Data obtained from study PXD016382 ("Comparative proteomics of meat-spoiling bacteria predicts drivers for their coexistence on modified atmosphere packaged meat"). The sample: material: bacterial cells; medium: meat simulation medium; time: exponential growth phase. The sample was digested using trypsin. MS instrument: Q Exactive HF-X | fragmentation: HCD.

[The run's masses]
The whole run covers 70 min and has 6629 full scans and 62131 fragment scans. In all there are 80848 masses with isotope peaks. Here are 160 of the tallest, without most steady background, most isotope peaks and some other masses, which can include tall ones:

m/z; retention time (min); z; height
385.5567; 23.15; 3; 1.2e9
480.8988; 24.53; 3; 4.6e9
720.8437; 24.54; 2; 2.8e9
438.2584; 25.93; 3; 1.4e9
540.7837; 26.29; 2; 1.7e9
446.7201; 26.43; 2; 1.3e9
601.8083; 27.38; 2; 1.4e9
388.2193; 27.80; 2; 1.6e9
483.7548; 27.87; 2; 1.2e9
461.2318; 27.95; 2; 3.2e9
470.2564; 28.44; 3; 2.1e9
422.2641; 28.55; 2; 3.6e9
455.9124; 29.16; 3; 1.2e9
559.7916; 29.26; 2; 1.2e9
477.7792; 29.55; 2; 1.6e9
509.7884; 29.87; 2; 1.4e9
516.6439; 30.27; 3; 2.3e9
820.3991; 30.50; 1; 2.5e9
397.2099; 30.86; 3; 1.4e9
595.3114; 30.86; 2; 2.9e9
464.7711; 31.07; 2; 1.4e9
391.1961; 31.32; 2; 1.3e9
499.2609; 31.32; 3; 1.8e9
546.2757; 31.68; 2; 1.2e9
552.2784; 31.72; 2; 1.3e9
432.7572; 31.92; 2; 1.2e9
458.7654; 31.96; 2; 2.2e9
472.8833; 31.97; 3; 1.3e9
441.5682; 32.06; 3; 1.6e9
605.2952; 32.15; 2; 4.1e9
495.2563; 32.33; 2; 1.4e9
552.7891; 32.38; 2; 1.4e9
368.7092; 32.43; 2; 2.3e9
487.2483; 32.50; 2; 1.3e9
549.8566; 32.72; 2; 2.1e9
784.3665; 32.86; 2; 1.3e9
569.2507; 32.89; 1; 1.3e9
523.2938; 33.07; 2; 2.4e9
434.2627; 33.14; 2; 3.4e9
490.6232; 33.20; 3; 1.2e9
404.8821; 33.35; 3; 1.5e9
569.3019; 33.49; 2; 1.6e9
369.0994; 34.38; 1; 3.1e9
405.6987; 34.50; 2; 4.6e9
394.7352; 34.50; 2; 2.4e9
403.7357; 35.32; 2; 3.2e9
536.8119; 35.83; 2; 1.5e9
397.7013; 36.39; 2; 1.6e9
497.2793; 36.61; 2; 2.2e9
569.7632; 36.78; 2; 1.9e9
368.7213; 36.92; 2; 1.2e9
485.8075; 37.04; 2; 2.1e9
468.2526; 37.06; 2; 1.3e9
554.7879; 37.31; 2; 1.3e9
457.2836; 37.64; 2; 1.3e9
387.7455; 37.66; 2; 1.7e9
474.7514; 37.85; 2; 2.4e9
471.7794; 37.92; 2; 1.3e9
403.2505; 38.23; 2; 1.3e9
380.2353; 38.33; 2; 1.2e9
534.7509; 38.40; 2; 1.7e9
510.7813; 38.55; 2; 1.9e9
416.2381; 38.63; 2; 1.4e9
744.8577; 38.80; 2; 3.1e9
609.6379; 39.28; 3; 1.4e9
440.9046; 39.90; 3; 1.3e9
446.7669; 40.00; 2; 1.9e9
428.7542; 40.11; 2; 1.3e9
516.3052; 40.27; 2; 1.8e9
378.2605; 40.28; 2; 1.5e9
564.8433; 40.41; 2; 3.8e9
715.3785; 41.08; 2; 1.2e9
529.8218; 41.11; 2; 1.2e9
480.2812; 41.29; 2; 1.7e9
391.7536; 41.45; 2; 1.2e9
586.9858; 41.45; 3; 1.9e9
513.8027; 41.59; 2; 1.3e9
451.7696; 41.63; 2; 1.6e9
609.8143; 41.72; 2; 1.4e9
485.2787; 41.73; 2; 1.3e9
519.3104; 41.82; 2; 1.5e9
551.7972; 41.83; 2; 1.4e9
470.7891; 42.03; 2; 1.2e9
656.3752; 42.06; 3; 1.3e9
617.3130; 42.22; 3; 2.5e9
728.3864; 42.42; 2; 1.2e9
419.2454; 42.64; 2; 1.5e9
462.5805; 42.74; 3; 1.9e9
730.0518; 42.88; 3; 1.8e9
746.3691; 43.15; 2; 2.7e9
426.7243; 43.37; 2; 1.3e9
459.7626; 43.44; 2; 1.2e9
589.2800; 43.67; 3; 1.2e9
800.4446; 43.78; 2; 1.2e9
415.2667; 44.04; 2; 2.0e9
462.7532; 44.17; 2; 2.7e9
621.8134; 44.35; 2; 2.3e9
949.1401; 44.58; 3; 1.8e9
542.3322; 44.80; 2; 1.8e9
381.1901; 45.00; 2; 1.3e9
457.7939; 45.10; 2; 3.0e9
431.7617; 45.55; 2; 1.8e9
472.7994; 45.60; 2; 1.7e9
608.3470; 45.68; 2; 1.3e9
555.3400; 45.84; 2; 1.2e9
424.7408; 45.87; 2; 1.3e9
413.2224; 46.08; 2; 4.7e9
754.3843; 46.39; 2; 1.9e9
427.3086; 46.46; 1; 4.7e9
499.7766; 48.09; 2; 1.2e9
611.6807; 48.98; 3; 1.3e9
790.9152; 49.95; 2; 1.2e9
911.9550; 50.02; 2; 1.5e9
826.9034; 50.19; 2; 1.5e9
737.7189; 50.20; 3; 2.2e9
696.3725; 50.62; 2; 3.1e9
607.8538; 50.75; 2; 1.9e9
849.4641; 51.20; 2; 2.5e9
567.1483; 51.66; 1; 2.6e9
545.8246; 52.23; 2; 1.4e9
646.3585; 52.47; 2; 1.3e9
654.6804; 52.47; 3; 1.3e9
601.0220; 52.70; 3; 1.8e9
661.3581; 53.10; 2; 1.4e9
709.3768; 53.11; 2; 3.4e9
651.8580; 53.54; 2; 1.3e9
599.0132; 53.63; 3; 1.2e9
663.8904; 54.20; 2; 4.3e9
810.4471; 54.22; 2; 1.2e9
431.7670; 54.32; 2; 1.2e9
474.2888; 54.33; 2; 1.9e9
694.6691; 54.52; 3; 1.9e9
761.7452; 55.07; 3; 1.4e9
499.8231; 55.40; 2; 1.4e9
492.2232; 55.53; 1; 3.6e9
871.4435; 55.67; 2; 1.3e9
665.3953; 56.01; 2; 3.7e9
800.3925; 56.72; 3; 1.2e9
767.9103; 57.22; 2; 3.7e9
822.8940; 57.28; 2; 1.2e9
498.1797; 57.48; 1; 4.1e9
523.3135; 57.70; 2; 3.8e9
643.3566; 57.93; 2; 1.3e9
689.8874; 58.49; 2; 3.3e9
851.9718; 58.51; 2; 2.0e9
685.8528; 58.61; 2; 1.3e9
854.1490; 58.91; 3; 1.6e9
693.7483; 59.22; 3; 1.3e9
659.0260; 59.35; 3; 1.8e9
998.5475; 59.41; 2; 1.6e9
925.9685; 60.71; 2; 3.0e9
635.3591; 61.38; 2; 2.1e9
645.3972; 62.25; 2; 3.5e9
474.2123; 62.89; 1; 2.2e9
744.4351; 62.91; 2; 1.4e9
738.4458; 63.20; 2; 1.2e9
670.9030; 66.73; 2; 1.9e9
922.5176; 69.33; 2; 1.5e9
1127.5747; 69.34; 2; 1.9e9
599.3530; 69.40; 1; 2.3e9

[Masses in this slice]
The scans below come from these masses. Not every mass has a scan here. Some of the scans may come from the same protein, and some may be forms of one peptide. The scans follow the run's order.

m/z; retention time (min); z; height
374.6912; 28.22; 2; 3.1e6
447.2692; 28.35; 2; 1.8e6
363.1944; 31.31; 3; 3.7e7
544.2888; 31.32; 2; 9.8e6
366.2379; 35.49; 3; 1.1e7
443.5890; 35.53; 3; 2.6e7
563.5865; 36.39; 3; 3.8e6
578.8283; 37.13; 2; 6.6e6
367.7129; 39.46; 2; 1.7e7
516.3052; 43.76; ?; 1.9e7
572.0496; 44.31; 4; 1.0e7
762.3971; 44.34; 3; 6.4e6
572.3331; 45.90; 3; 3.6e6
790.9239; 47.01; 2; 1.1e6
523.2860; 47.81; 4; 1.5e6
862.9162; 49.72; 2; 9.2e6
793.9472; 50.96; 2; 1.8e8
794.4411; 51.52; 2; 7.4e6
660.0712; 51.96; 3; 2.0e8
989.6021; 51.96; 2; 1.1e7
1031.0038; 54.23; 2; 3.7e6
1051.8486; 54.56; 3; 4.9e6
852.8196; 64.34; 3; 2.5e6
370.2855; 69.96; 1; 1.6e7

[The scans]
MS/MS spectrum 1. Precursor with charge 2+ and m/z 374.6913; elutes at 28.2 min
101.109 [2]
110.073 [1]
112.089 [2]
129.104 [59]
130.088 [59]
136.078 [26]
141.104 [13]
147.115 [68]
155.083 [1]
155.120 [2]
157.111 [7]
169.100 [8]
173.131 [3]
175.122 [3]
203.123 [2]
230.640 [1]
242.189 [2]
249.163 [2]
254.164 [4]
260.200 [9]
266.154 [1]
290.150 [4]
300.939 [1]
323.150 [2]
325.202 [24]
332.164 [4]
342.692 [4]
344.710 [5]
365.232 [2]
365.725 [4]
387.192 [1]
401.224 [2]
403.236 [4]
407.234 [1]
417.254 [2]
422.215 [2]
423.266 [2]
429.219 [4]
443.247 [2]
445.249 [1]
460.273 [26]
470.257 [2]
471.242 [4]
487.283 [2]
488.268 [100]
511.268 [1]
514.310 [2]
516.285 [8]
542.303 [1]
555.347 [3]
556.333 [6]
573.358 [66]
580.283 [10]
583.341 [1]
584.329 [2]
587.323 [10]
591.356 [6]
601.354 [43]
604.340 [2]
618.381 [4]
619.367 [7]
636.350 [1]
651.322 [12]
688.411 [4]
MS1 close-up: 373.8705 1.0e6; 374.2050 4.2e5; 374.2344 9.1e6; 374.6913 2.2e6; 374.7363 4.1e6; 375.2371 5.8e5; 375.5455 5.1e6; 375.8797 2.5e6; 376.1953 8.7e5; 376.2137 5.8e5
First choice: PAGTGM[Oxidation]AK
Reliability: 98%
Protein: DNA-directed RNA polymerase subunit beta' (rpoC, A0AAW9JXY1)
Matched peaks: imm(K) 101.109 | y1-H2O 129.104 | y1-NH3 130.088 | a2 141.104 | y1 147.115 | b2 169.100 | parent-CH4SO^2 342.692 | y4 422.215 | y6-CH4SO 516.285 | y6 580.283 | y7-CH4SO 587.323 | y7 651.322

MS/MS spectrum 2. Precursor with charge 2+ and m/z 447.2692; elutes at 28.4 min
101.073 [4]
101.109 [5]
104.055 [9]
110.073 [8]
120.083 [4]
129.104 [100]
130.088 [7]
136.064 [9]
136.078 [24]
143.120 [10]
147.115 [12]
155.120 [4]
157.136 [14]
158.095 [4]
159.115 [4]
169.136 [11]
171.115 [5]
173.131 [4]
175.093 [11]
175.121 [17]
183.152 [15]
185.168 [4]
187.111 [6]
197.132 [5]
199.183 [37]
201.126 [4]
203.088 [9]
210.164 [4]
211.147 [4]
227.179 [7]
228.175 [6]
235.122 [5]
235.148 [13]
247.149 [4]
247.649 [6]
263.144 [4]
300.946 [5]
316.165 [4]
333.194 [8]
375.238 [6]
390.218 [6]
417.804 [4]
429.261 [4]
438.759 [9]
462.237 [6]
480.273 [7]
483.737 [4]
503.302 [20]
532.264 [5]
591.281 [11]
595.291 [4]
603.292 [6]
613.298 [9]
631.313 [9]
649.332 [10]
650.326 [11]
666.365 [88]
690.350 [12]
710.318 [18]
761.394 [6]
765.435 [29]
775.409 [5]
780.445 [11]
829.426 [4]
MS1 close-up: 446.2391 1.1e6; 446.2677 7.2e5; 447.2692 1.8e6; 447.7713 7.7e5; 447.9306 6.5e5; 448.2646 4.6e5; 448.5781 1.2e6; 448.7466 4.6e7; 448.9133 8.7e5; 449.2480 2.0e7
First choice: KVYGITGR
Reliability: 95%
Protein: Effector binding domain-containing protein (RAK27_09430, A0AAW9JUD6)
Matched peaks: a1 101.109 | imm(Y) 136.078 | y1-NH3 158.095 | y1 175.121 | b2-H2O 210.164 | b2-NH3 211.147 | b2 228.175 | y3-NH3 316.165 | y3 333.194 | parent-NH3^2 438.759 | y5 503.302 | y6-NH3 649.332 | y6 666.365 | y7 765.435

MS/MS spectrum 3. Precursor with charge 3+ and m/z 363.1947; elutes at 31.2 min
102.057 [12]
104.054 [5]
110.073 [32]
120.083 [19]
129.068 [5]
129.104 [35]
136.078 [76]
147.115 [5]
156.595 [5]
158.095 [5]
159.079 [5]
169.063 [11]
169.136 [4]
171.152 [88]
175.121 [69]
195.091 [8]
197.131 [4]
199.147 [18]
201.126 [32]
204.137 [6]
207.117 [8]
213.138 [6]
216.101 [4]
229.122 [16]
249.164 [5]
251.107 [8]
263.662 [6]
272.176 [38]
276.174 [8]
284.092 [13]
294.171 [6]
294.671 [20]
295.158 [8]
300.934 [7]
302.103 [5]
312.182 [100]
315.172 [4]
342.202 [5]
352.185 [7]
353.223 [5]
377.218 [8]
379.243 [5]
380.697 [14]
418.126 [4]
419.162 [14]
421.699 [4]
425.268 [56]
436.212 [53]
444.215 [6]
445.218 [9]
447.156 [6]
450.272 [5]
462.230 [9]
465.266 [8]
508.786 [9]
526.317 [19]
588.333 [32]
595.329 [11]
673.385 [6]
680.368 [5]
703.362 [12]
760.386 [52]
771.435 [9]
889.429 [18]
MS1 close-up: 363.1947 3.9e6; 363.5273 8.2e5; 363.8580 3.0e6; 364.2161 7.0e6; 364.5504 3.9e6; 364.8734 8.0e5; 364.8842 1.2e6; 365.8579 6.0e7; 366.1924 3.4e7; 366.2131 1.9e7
First choice: VVEGDYIHR
Reliability: 99%
Protein: DNA-directed RNA polymerase subunit beta' (rpoC, A0AAW9JXY1)
Matched peaks: imm(E) 102.057 | imm(H) 110.073 | imm(Y) 136.078 | y2^2 156.595 | y1-NH3 158.095 | a2 171.152 | y1 175.121 | b2 199.147 | int. VE-CO 201.126 | y3^2 213.138 | int. VE 229.122 | int. EGD-H2O 284.092 | y2-H2O 294.171 | y4^2 294.671 | y2-NH3 295.158 | int. EGD 302.103 | y2 312.182 | y5^2 352.185 | y6^2 380.697 | y3 425.268 | y7-H2O^2 436.212 | y7^2 445.218 | y4 588.333 | y5 703.362 | y6 760.386 | y7 889.429

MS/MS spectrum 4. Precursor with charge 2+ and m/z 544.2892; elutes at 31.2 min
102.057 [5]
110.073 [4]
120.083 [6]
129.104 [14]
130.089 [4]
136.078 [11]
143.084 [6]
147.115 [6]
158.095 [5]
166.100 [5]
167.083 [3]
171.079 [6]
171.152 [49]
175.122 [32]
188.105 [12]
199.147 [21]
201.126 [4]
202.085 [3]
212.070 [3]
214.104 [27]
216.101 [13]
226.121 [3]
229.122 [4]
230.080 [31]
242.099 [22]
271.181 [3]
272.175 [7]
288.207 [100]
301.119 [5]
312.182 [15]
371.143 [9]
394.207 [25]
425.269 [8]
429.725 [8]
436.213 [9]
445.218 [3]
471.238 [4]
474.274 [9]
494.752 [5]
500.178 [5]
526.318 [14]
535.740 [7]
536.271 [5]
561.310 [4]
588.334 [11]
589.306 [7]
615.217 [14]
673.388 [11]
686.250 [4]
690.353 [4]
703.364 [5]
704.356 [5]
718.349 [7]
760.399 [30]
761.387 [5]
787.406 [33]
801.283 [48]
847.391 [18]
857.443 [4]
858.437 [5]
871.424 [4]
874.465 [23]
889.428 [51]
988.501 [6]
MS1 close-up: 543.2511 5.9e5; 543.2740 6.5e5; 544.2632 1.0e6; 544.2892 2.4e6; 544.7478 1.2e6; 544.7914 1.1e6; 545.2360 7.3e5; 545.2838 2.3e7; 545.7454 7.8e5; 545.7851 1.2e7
The same neutral mass as scan 3, in a different charge state and at about the same time. Shared peaks include that scan's b2, y1, y2, y3, y4, y5, y7 and y7^2.
First choice: VVEGDYIHR
Reliability: 99%
Protein: DNA-directed RNA polymerase subunit beta' (rpoC, A0AAW9JXY1)
Matched peaks: imm(E) 102.057 | imm(H) 110.073 | imm(Y) 136.078 | y1-NH3 158.095 | a2 171.152 | y1 175.122 | b2 199.147 | y2 312.182 | y3 425.269 | y7-H2O^2 436.213 | y7^2 445.218 | y8^2 494.752 | y4 588.334 | y5 703.364 | y7-H2O 871.424 | y7 889.428 | y8 988.501

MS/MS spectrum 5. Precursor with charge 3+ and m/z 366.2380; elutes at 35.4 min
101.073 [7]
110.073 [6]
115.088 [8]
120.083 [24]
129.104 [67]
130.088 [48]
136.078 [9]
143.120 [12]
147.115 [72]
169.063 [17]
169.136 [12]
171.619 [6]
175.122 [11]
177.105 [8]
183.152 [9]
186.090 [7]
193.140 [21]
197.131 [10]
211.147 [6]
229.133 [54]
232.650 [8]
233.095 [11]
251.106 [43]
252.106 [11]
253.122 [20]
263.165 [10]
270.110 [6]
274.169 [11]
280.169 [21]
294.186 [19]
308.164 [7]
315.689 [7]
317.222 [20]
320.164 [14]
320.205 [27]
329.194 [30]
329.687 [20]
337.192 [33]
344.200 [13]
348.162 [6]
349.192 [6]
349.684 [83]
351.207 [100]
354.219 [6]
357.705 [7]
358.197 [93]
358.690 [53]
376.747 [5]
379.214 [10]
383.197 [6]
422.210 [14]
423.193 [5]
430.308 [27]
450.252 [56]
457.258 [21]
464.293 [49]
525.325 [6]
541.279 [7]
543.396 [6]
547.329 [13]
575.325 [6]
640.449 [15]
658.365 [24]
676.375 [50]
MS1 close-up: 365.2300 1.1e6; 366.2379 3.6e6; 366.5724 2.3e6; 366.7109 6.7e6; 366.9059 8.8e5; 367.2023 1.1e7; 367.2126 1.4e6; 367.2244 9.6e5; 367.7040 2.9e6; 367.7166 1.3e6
First choice: GKRDPLLGLK
Reliability: 99%
Protein: DNA-directed RNA polymerase subunit beta' (rpoC, A0AAW9JXY1)
Matched peaks: y1-H2O 129.104 | y1-NH3 130.088 | y1 147.115 | b3^2 171.619 | b4^2 229.133 | y3 317.222 | y4 430.308 | b4 457.258 | y5 543.396 | y6 640.449

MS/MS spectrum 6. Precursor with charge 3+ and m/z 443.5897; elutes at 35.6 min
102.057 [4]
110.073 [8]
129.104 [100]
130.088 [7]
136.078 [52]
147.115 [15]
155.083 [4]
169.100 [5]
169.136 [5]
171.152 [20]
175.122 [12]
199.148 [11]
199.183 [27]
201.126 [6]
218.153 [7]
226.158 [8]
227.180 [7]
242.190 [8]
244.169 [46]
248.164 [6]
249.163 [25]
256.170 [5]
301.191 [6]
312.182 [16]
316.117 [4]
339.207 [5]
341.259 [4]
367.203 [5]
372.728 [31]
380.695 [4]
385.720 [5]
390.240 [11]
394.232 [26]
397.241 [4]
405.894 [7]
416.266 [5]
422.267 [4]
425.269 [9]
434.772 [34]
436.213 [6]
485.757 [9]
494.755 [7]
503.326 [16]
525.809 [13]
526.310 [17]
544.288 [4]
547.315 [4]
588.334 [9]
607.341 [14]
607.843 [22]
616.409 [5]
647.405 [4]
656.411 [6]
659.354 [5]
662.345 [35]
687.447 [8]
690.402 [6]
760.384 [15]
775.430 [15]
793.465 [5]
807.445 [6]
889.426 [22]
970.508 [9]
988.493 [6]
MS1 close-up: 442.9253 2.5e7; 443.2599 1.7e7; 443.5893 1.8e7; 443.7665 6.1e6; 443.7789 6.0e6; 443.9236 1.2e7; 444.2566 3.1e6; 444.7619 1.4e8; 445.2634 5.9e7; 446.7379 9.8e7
Against scan 4, this peptide measures about 241.18 Da heavier. The peaks in common include that scan's y1, y2, y3, y4, y7, y8 and y8^2.
First choice: LKVVEGDYIHR
Reliability: 99%
Protein: DNA-directed RNA polymerase subunit beta' (rpoC, A0AAW9JXY1)
Matched peaks: imm(E) 102.057 | imm(H) 110.073 | imm(Y) 136.078 | y1 175.122 | b2 242.190 | y2 312.182 | b3 341.259 | y6^2 380.695 | y10^3 405.894 | y3 425.269 | y7-H2O^2 436.213 | y8^2 494.755 | y9^2 544.288 | y4 588.334 | y6 760.384 | y7 889.426 | y8 988.493
Probably mixed in: QAALLATAK/2 at m/z 443.78, with y1 147.115 | y2 218.153 | y4 390.240 | y5 503.326 | y6 616.409 | y7 687.447

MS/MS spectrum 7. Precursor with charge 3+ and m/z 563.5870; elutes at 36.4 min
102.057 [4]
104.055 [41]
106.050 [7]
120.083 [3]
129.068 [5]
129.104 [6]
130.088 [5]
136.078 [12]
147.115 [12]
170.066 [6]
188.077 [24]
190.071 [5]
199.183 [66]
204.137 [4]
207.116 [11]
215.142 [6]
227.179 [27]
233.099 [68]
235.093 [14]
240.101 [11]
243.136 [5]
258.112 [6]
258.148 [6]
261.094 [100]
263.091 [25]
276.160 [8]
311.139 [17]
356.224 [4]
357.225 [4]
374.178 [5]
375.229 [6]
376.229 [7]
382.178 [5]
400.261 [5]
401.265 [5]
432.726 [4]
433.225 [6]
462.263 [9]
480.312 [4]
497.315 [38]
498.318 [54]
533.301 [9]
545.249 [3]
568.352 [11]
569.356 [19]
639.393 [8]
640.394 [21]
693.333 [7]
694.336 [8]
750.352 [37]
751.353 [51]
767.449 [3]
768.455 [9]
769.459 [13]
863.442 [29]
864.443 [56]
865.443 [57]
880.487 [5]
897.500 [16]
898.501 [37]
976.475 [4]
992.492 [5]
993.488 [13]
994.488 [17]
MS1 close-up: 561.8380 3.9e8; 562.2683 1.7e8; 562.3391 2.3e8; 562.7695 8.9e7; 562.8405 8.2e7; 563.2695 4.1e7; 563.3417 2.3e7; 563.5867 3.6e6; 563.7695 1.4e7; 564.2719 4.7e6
First choice: AYTTDFEHYQNDGK
Reliability: 60%
Protein: Effector binding domain-containing protein (RAK27_09430, A0AAW9JUD6), if the peptide is right
Matched peaks: imm(F) 120.083 | y1-NH3 130.088 | imm(Y) 136.078 | y1 147.115 | y2 204.137 | a2 207.116

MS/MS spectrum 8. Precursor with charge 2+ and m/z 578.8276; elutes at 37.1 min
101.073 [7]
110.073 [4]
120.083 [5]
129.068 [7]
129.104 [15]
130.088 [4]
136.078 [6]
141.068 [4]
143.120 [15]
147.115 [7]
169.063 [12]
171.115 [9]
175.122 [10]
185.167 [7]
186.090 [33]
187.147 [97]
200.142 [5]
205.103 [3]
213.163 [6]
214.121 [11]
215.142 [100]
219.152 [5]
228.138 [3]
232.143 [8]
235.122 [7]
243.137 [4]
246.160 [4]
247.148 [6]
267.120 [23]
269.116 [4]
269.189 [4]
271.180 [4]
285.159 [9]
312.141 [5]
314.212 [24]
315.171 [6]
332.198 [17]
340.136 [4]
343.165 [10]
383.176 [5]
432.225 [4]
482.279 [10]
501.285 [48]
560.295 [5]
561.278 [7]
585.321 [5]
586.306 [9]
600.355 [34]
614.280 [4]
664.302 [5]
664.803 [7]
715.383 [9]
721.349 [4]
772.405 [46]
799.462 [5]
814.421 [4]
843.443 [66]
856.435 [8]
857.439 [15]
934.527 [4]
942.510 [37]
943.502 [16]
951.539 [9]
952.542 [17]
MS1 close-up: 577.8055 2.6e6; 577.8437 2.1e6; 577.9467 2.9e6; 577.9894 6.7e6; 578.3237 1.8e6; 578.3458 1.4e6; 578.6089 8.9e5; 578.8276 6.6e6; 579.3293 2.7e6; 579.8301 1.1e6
First choice: TLVAGDVPATGR
Reliability: 99%
Protein: DNA-directed RNA polymerase subunit beta' (rpoC, A0AAW9JXY1)
Matched peaks: int. AG-CO 101.073 | int. AG 129.068 | int. VA-CO 143.120 | int. VA 171.115 | y1 175.122 | int. LV-CO 185.167 | a2 187.147 | int. LV 213.163 | b2 215.142 | int. VAG 228.138 | y2 232.143 | b3 314.212 | int. VAGD 343.165 | y5 501.285 | y6 600.355 | y7 715.383 | y8 772.405 | y9 843.443 | y10 942.510

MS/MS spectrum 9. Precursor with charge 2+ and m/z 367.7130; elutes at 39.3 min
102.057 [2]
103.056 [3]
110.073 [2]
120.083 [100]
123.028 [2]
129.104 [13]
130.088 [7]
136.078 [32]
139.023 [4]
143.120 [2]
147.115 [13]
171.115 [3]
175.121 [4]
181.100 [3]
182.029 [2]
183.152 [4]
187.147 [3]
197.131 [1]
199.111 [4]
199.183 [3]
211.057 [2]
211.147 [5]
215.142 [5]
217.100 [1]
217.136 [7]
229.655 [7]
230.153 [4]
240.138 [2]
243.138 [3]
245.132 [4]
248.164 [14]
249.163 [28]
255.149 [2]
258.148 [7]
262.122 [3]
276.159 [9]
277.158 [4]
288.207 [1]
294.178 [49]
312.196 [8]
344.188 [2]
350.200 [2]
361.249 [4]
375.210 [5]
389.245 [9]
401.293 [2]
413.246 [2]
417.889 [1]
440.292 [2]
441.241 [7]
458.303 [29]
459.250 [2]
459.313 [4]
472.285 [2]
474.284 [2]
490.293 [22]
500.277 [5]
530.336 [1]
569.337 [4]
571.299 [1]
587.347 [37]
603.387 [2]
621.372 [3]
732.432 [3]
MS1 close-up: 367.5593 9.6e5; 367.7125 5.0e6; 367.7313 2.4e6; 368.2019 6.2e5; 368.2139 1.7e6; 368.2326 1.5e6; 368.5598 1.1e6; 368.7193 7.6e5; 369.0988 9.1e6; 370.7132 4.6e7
First choice: none found

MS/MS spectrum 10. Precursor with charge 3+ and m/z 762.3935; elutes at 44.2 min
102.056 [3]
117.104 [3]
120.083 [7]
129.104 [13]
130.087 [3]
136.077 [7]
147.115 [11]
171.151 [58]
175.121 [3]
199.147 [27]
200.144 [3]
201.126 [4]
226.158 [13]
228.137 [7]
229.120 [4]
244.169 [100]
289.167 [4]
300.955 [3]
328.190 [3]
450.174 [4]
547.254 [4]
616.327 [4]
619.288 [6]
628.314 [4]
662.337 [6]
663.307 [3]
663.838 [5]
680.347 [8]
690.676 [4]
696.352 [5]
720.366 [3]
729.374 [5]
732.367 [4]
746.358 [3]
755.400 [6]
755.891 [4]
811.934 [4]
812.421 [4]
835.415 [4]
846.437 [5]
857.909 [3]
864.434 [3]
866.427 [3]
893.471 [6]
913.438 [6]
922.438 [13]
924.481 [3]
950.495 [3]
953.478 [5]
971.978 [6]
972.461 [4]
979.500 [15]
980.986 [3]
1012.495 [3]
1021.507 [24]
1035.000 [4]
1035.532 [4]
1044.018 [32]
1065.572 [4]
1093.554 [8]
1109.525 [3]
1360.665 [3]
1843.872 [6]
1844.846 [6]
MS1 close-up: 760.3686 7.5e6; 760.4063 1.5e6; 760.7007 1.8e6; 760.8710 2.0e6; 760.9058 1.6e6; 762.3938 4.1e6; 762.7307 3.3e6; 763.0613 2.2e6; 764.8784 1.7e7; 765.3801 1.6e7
Relative to scan 4, this peptide measures about 1197.59 Da heavier. Shared peaks include scan 4's b2. Shifted by that mass, divided by the ion's charge: that scan's y7^2 to 1044.018 (y19^2 here), y8^2 to 1093.554 (y20^2 here).
First choice: VVEGDYIHRGEALTEGSIDPK
Reliability: 99%
Protein: DNA-directed RNA polymerase subunit beta' (rpoC, A0AAW9JXY1)
Matched peaks: imm(E) 102.056 | y1-H2O 129.104 | y1-NH3 130.087 | imm(Y) 136.077 | y1 147.115 | a2 171.151 | b2 199.147 | int. SI 201.126 | y2-H2O 226.158 | int. VE 229.120 | y2 244.169 | b3 328.190 | b11^2 628.314 | b6 663.307 | b12^2 663.838 | y19^3 696.352 | y20^3 729.374 | y14^2 755.400 | y15^2 811.934 | b15^2 835.415 | y8 846.437 | y16^2 893.471 | y18^2 979.500 | b19-H2O^2 1012.495 | b19^2 1021.507 | y19^2 1044.018 | y20^2 1093.554

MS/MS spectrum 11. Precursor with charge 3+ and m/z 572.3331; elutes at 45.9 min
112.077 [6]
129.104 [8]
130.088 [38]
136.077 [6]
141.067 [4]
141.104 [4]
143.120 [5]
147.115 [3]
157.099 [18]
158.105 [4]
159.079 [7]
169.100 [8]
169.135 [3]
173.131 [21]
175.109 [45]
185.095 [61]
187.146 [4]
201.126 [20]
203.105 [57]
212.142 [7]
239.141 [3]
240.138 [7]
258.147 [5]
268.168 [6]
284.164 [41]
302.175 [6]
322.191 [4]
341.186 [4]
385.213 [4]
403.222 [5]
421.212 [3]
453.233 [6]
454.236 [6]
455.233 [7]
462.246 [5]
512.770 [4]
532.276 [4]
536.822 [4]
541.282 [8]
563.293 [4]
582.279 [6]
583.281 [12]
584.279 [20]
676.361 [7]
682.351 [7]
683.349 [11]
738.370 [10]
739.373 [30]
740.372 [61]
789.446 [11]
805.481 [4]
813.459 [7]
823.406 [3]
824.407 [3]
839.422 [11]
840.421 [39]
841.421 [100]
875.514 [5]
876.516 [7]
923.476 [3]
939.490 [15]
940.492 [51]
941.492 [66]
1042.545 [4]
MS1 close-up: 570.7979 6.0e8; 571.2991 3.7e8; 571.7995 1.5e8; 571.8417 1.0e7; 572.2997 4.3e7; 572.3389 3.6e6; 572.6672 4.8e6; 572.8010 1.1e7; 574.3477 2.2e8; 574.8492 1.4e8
First choice: KIITENNIITEDIAK
Reliability: 90%
Protein: DNA-directed RNA polymerase subunit beta' (rpoC, A0AAW9JXY1)
Matched peaks: y1-NH3 130.088 | y1 147.115 | b3-H2O^2 169.135 | y2-NH3 201.126 | y12^3 454.236 | y6 676.361 | y7 789.446 | b7 813.459

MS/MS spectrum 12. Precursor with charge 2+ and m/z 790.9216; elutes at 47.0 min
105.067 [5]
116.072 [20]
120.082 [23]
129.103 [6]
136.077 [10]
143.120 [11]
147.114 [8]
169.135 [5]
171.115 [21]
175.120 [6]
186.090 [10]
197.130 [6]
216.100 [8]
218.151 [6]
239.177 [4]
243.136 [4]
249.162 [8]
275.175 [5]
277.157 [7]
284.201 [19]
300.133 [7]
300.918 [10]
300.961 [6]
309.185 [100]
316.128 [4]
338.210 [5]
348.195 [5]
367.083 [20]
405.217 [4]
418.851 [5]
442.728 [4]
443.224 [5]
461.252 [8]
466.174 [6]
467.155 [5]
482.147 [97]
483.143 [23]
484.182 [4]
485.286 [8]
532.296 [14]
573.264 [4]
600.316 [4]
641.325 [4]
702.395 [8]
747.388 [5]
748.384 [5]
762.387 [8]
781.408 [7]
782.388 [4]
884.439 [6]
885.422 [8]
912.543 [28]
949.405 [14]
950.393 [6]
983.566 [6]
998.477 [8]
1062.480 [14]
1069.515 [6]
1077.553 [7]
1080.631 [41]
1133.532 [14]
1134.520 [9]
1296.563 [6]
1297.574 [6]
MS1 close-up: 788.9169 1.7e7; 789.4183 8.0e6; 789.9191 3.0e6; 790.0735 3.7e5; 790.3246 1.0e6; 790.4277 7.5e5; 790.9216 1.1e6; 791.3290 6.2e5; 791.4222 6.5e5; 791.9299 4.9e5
First choice: ANNSNPAPIGIAWQK
Reliability: 99%
Protein: Effector binding domain-containing protein (RAK27_09430, A0AAW9JUD6)
Matched peaks: y1-H2O 129.103 | y1 147.114 | b2 186.090 | y2 275.175 | b3 300.133 | y3 461.252 | b5-NH3 484.182 | y4 532.296 | y6 702.395 | y8 912.543 | y9 983.566 | y10 1080.631

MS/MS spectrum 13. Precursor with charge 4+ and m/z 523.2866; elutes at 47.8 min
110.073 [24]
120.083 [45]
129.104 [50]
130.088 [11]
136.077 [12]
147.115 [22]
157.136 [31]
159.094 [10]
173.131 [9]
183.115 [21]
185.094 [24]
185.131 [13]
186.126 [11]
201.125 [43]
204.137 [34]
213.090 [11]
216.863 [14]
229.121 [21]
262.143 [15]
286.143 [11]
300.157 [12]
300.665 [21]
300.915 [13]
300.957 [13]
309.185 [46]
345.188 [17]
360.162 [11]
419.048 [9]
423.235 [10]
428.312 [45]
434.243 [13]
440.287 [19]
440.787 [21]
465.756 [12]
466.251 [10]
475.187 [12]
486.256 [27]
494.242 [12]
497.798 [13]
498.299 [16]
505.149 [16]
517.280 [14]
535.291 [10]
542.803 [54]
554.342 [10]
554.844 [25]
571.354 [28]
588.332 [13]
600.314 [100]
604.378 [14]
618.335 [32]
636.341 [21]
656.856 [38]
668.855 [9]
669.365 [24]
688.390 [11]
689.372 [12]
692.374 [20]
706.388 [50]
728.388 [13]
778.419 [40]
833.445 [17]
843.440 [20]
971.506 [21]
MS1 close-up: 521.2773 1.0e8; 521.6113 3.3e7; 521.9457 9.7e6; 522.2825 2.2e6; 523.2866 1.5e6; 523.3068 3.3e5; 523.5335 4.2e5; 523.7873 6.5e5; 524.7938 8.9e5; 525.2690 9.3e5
First choice: none found

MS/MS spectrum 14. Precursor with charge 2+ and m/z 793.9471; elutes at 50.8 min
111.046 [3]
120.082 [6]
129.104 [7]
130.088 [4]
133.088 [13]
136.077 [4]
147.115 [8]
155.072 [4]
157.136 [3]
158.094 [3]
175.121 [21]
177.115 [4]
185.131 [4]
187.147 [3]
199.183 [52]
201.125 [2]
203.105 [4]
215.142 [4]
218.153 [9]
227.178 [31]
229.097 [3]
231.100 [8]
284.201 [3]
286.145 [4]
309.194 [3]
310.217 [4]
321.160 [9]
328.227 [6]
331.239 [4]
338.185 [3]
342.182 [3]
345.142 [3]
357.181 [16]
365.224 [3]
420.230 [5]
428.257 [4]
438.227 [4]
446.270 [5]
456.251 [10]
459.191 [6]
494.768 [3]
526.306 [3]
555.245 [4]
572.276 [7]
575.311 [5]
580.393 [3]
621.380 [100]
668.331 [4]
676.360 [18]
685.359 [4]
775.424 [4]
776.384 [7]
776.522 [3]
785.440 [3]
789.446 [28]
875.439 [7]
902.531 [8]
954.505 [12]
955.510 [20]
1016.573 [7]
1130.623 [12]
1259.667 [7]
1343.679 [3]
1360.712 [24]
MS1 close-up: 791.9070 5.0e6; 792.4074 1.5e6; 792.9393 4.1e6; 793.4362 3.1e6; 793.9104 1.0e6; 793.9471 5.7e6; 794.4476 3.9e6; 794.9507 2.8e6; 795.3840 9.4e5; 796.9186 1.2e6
Against scan 11, the neutral mass is about 128.10 Da lighter. Shared peaks include scan 11's y1, y6 and y7. Shifted by that mass: scan 11's b7 to 685.359 (b6 here).
First choice: IITENNIITEDIAK
Reliability: 99%
Protein: DNA-directed RNA polymerase subunit beta' (rpoC, A0AAW9JXY1)
Matched peaks: y1-H2O 129.104 | y1-NH3 130.088 | y1 147.115 | int. IA-CO 157.136 | int. IA 185.131 | int. IT-CO 187.147 | a2 199.183 | y2-NH3 201.125 | int. TE-CO 203.105 | int. IT 215.142 | y2 218.153 | b2 227.178 | int. NN 229.097 | int. TE 231.100 | b3-H2O 310.217 | b3 328.227 | y3 331.239 | int. NNI 342.182 | int. TEN 345.142 | y4-H2O 428.257 | y4 446.270 | int. TENN 459.191 | y5 575.311 | b6-NH3 668.331 | y6 676.360 | b6 685.359 | parent-NH3^2 785.440 | y7 789.446 | y8 902.531 | y9 1016.573 | y10 1130.623 | y11 1259.667 | y12-NH3 1343.679 | y12 1360.712

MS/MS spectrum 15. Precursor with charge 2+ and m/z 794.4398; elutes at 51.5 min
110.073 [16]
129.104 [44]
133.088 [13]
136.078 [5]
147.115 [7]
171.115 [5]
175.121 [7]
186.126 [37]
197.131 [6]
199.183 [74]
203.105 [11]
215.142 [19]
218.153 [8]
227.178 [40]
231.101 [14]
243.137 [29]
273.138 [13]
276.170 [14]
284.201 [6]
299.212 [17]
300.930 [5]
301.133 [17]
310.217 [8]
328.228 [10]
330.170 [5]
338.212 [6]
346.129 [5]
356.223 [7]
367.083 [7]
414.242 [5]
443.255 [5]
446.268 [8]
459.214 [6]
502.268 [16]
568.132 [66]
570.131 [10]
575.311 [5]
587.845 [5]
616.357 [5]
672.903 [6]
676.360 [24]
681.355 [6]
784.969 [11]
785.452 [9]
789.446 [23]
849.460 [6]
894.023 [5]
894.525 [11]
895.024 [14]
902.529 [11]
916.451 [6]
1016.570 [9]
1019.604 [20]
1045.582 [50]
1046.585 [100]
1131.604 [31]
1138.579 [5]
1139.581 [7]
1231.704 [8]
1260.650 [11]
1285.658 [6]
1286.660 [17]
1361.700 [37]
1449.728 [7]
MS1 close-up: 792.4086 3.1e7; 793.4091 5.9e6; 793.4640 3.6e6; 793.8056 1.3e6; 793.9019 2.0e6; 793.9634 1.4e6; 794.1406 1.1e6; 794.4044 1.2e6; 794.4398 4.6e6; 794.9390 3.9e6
Compared with scan 14, this peptide measures about 0.99 Da heavier. Recurring here: scan 14's y1, y2, y4, y5, y6, y7, y8 and y9. Shifted by that mass: that scan's y10 to 1131.604, y11 to 1260.650, y12 to 1361.700.
First choice: IITEN[Deamidated]NIITEDIAK
Reliability: 90%
Competing matches: IITENN[Deamidated]IITEDIAK (prob. 5%)
Positional isomers that this scan does not fully resolve.
Protein: DNA-directed RNA polymerase subunit beta' (rpoC, A0AAW9JXY1)
Matched peaks (first sequence): y1-H2O 129.104 | y1 147.115 | a2 199.183 | y2 218.153 | b2 227.178 | b3-H2O 310.217 | b3 328.228 | int. TEN[Deamidated] 346.129 | y8-NH3^2 443.255 | y4 446.268 | int. ITEN[Deamidated] 459.214 | y5 575.311 | y6 676.360 | y12^2 681.355 | y7 789.446 | y8 902.529 | y9 1016.570 | y10 1131.604 | y11 1260.650 | y12 1361.700

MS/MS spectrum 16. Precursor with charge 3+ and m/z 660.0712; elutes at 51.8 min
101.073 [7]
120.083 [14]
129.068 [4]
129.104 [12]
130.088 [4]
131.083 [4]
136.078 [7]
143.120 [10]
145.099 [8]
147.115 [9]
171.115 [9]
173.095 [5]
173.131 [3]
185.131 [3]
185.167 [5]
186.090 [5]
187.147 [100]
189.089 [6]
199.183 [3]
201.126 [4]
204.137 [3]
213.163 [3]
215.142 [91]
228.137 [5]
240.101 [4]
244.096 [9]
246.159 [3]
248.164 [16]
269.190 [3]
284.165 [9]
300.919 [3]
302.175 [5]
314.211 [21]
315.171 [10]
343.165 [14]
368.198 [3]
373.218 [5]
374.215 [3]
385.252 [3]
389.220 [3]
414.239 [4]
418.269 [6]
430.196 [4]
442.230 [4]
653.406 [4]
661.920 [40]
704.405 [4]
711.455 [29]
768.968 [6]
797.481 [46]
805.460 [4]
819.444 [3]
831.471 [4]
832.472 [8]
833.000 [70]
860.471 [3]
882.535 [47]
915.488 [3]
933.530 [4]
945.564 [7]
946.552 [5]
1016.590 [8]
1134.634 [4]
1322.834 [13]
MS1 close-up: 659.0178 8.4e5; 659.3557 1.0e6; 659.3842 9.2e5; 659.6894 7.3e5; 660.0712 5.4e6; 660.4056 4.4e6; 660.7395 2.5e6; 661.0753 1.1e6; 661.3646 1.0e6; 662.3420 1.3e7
Relative to scan 8, the neutral mass is about 821.55 Da heavier. Recurring here: scan 8's b2 and b3. Moved by the same mass: that scan's y5 to 1322.834 (y13 here).
First choice: TLVAGDVPATGRPVLLGITK
Reliability: 90%
Protein: DNA-directed RNA polymerase subunit beta' (rpoC, A0AAW9JXY1)
Matched peaks: int. AG-CO 101.073 | int. AG 129.068 | y1-H2O 129.104 | y1-NH3 130.088 | int. VA-CO 143.120 | int. AT-CO 145.099 | y1 147.115 | int. VA 171.115 | int. AT 173.095 | int. LV-CO 185.167 | a2 187.147 | y4-NH3^2 201.126 | int. LV 213.163 | b2 215.142 | int. VAG 228.137 | int. AGD 244.096 | y2 248.164 | b3 314.211 | int. VAGD 343.165 | b4 385.252 | y4 418.269 | y13-NH3^2 653.406 | y13^2 661.920 | y14^2 711.455 | y15^2 768.968 | y16^2 797.481 | y17^2 833.000 | y18^2 882.535 | y13 1322.834

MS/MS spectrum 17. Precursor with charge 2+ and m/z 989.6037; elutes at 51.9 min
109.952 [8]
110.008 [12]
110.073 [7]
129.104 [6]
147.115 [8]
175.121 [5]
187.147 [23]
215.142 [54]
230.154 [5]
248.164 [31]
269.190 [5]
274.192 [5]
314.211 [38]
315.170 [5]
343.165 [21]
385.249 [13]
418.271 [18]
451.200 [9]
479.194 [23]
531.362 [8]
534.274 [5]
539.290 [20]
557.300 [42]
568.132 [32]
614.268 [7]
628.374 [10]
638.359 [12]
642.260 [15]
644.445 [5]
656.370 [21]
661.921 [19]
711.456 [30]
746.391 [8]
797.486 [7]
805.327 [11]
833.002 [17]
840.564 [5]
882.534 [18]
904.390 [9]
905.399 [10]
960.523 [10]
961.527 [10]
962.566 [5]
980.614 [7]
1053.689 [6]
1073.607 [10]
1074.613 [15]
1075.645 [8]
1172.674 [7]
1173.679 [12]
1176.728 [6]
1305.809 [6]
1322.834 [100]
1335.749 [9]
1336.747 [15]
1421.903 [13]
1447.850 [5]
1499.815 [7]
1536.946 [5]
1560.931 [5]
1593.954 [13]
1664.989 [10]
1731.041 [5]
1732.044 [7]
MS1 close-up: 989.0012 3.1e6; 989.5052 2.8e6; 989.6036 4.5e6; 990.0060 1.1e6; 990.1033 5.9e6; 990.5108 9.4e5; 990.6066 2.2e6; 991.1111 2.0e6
Same neutral mass as scan 16, in a different charge state and at about the same time. The peaks in common include scan 16's y2, y4, y13, y13^2, y14^2, y16^2, y17^2 and y18^2.
First choice: TLVAGDVPATGRPVLLGITK
Reliability: 99%
Protein: DNA-directed RNA polymerase subunit beta' (rpoC, A0AAW9JXY1)
Matched peaks: y1-H2O 129.104 | y1 147.115 | a2 187.147 | b2 215.142 | y2-H2O 230.154 | y2 248.164 | b3 314.211 | int. VAGD 343.165 | b4 385.249 | y4 418.271 | y5 531.362 | b6-H2O 539.290 | b6 557.300 | a7 628.374 | b7-H2O 638.359 | y6 644.445 | b7 656.370 | y13^2 661.921 | y14^2 711.456 | y16^2 797.486 | y17^2 833.002 | y8 840.564 | y18^2 882.534 | y10 1053.689 | y13-NH3 1305.809 | y13 1322.834 | y14 1421.903 | b15 1447.850 | b16 1560.931 | y16 1593.954 | y17 1664.989 | b18 1731.041 | b18 iso1 1732.044

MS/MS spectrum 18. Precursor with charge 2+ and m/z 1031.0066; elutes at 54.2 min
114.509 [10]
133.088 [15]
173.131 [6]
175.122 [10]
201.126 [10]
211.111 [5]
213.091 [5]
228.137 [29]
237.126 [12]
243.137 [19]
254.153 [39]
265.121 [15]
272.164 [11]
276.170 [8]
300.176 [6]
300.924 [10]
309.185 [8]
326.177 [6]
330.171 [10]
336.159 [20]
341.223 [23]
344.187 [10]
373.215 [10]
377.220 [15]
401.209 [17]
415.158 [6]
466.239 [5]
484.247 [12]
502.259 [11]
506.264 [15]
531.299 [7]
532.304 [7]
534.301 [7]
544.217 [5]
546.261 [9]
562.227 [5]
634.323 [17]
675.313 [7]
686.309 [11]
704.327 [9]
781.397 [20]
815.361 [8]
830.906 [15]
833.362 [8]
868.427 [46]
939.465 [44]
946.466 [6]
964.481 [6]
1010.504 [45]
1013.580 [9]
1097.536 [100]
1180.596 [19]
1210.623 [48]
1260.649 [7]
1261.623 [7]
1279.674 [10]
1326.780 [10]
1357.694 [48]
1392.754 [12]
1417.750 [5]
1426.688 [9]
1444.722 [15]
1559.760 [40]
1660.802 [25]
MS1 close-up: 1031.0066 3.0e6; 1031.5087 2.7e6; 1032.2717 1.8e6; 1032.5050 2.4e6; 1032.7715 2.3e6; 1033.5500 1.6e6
First choice: ASLETN[Deamidated]SFLSAASFQETTR
Reliability: 99%
Protein: DNA-directed RNA polymerase subunit beta' (rpoC, A0AAW9JXY1)
Matched peaks: int. SL-CO 173.131 | y1 175.122 | int. SL 201.126 | int. LE 243.137 | b3-H2O 254.153 | b3 272.164 | y2 276.170 | int. LET-H2O 326.177 | int. SLE 330.171 | int. LET 344.187 | a4 373.215 | y3 377.220 | b4 401.209 | b5-H2O 484.247 | b5 502.259 | y4 506.264 | y5 634.323 | b7-H2O 686.309 | b7 704.327 | y6 781.397 | y15^2 830.906 | y7 868.427 | y8 939.465 | b9-H2O 946.466 | b9 964.481 | y9 1010.504 | y10 1097.536 | y11 1210.623 | y12 1357.694 | y13 1444.722 | y14 1559.760 | y15 1660.802

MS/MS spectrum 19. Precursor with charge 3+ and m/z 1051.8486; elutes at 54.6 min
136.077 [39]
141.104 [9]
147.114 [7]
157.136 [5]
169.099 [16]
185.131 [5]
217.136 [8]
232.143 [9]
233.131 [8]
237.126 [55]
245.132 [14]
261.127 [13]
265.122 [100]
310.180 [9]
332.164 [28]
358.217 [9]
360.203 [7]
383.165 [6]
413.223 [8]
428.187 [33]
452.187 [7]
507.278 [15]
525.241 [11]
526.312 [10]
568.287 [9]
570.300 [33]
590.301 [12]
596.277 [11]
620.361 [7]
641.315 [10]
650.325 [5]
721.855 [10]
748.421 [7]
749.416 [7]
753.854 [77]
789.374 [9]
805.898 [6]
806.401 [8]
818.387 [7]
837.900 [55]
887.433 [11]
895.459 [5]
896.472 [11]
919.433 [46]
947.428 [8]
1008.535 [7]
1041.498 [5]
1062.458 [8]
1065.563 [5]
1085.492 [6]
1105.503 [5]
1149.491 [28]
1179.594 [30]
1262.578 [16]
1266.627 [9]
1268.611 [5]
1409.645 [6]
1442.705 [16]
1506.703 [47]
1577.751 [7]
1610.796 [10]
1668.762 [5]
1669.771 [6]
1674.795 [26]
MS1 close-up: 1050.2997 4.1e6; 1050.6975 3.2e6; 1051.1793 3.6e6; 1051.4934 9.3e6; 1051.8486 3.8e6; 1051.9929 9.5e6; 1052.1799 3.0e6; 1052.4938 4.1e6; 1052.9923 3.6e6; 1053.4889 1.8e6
First choice: unknown

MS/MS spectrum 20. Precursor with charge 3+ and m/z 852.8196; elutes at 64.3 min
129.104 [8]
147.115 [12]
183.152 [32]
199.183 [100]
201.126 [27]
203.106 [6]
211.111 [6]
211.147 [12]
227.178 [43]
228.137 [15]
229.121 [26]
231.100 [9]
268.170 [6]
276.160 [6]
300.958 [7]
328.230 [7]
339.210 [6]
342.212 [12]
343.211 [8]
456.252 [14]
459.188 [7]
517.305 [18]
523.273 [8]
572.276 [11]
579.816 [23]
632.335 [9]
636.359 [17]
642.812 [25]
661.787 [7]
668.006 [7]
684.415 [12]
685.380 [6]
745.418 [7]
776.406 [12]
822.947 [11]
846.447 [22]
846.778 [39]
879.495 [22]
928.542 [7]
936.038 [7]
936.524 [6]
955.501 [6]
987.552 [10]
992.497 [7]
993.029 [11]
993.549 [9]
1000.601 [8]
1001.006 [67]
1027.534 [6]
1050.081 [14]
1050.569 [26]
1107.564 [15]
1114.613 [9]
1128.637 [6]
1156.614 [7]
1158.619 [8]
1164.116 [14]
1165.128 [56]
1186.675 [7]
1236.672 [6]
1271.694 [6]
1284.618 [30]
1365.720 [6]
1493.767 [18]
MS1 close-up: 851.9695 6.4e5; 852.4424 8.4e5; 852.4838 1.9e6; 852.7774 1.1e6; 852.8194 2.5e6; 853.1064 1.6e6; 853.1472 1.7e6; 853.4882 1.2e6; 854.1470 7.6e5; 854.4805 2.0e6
First choice: IITENNIITEDIAKEIIDAGIEK picked at isotope +1
Reliability: 90%
Protein: DNA-directed RNA polymerase subunit beta' (rpoC, A0AAW9JXY1)
Matched peaks: y1-H2O 129.104 | y1 147.115 | a2 199.183 | int. DI-CO 201.126 | int. TE-CO 203.106 | b2 227.178 | int. NI 228.137 | int. DI 229.121 | int. TE 231.100 | y2 276.160 | b3 328.230 | int. TENN 459.188 | y5 517.305 | y6 632.335 | y7 745.418 | y15^2 822.947 | y16^2 879.495 | y17^2 936.038 | y9 987.552 | y19^2 1050.081 | y20^2 1114.613 | y21-NH3^2 1156.614 | y21^2 1165.128 | y11 1186.675

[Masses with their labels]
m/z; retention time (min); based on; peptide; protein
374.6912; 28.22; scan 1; PAGTGM[Oxidation]AK; rpoC
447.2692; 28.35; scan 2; KVYGITGR; Effector binding domain-containing protein (A0AAW9JUD6)
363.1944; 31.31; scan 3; VVEGDYIHR; rpoC
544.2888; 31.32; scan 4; VVEGDYIHR; rpoC
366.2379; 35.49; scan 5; GKRDPLLGLK; rpoC
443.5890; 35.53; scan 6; LKVVEGDYIHR; rpoC
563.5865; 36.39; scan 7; AYTTDFEHYQNDGK (uncertain); Effector binding domain-containing protein (A0AAW9JUD6), if the peptide is right
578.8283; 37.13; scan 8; TLVAGDVPATGR; rpoC
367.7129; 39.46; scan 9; not assigned; -
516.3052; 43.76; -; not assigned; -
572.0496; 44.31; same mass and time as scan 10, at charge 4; VVEGDYIHRGEALTEGSIDPK; rpoC
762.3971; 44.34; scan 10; VVEGDYIHRGEALTEGSIDPK; rpoC
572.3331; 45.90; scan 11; KIITENNIITEDIAK; rpoC
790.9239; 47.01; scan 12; ANNSNPAPIGIAWQK; Effector binding domain-containing protein (A0AAW9JUD6)
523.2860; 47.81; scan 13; not assigned; -
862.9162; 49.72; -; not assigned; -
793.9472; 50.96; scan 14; IITENNIITEDIAK; rpoC
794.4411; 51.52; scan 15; IITEN[Deamidated]NIITEDIAK (site uncertain); rpoC
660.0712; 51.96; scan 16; TLVAGDVPATGRPVLLGITK; rpoC
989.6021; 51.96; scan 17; TLVAGDVPATGRPVLLGITK; rpoC
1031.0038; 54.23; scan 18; ASLETN[Deamidated]SFLSAASFQETTR; rpoC
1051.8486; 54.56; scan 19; not assigned; -
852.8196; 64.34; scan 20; IITENNIITEDIAKEIIDAGIEK picked at isotope +1; rpoC
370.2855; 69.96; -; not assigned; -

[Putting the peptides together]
- Scans 1, 3, 4, 5, 6, 8, 10, 11, 14, 15, 16, 17, 18 and 20: 11 peptides of DNA-directed RNA polymerase subunit beta' (rpoC, A0AAW9JXY1). These scans cover residues 867-890, 1018-1040, 1114-1152, 1161-1170 and 1180-1187 of its 1215 residues.
- Scans 2 and 12: 2 peptides of Effector binding domain-containing protein (RAK27_09430, A0AAW9JUD6). These scans cover residues 9-31 of its 128 residues. Scan 7 may belong here too.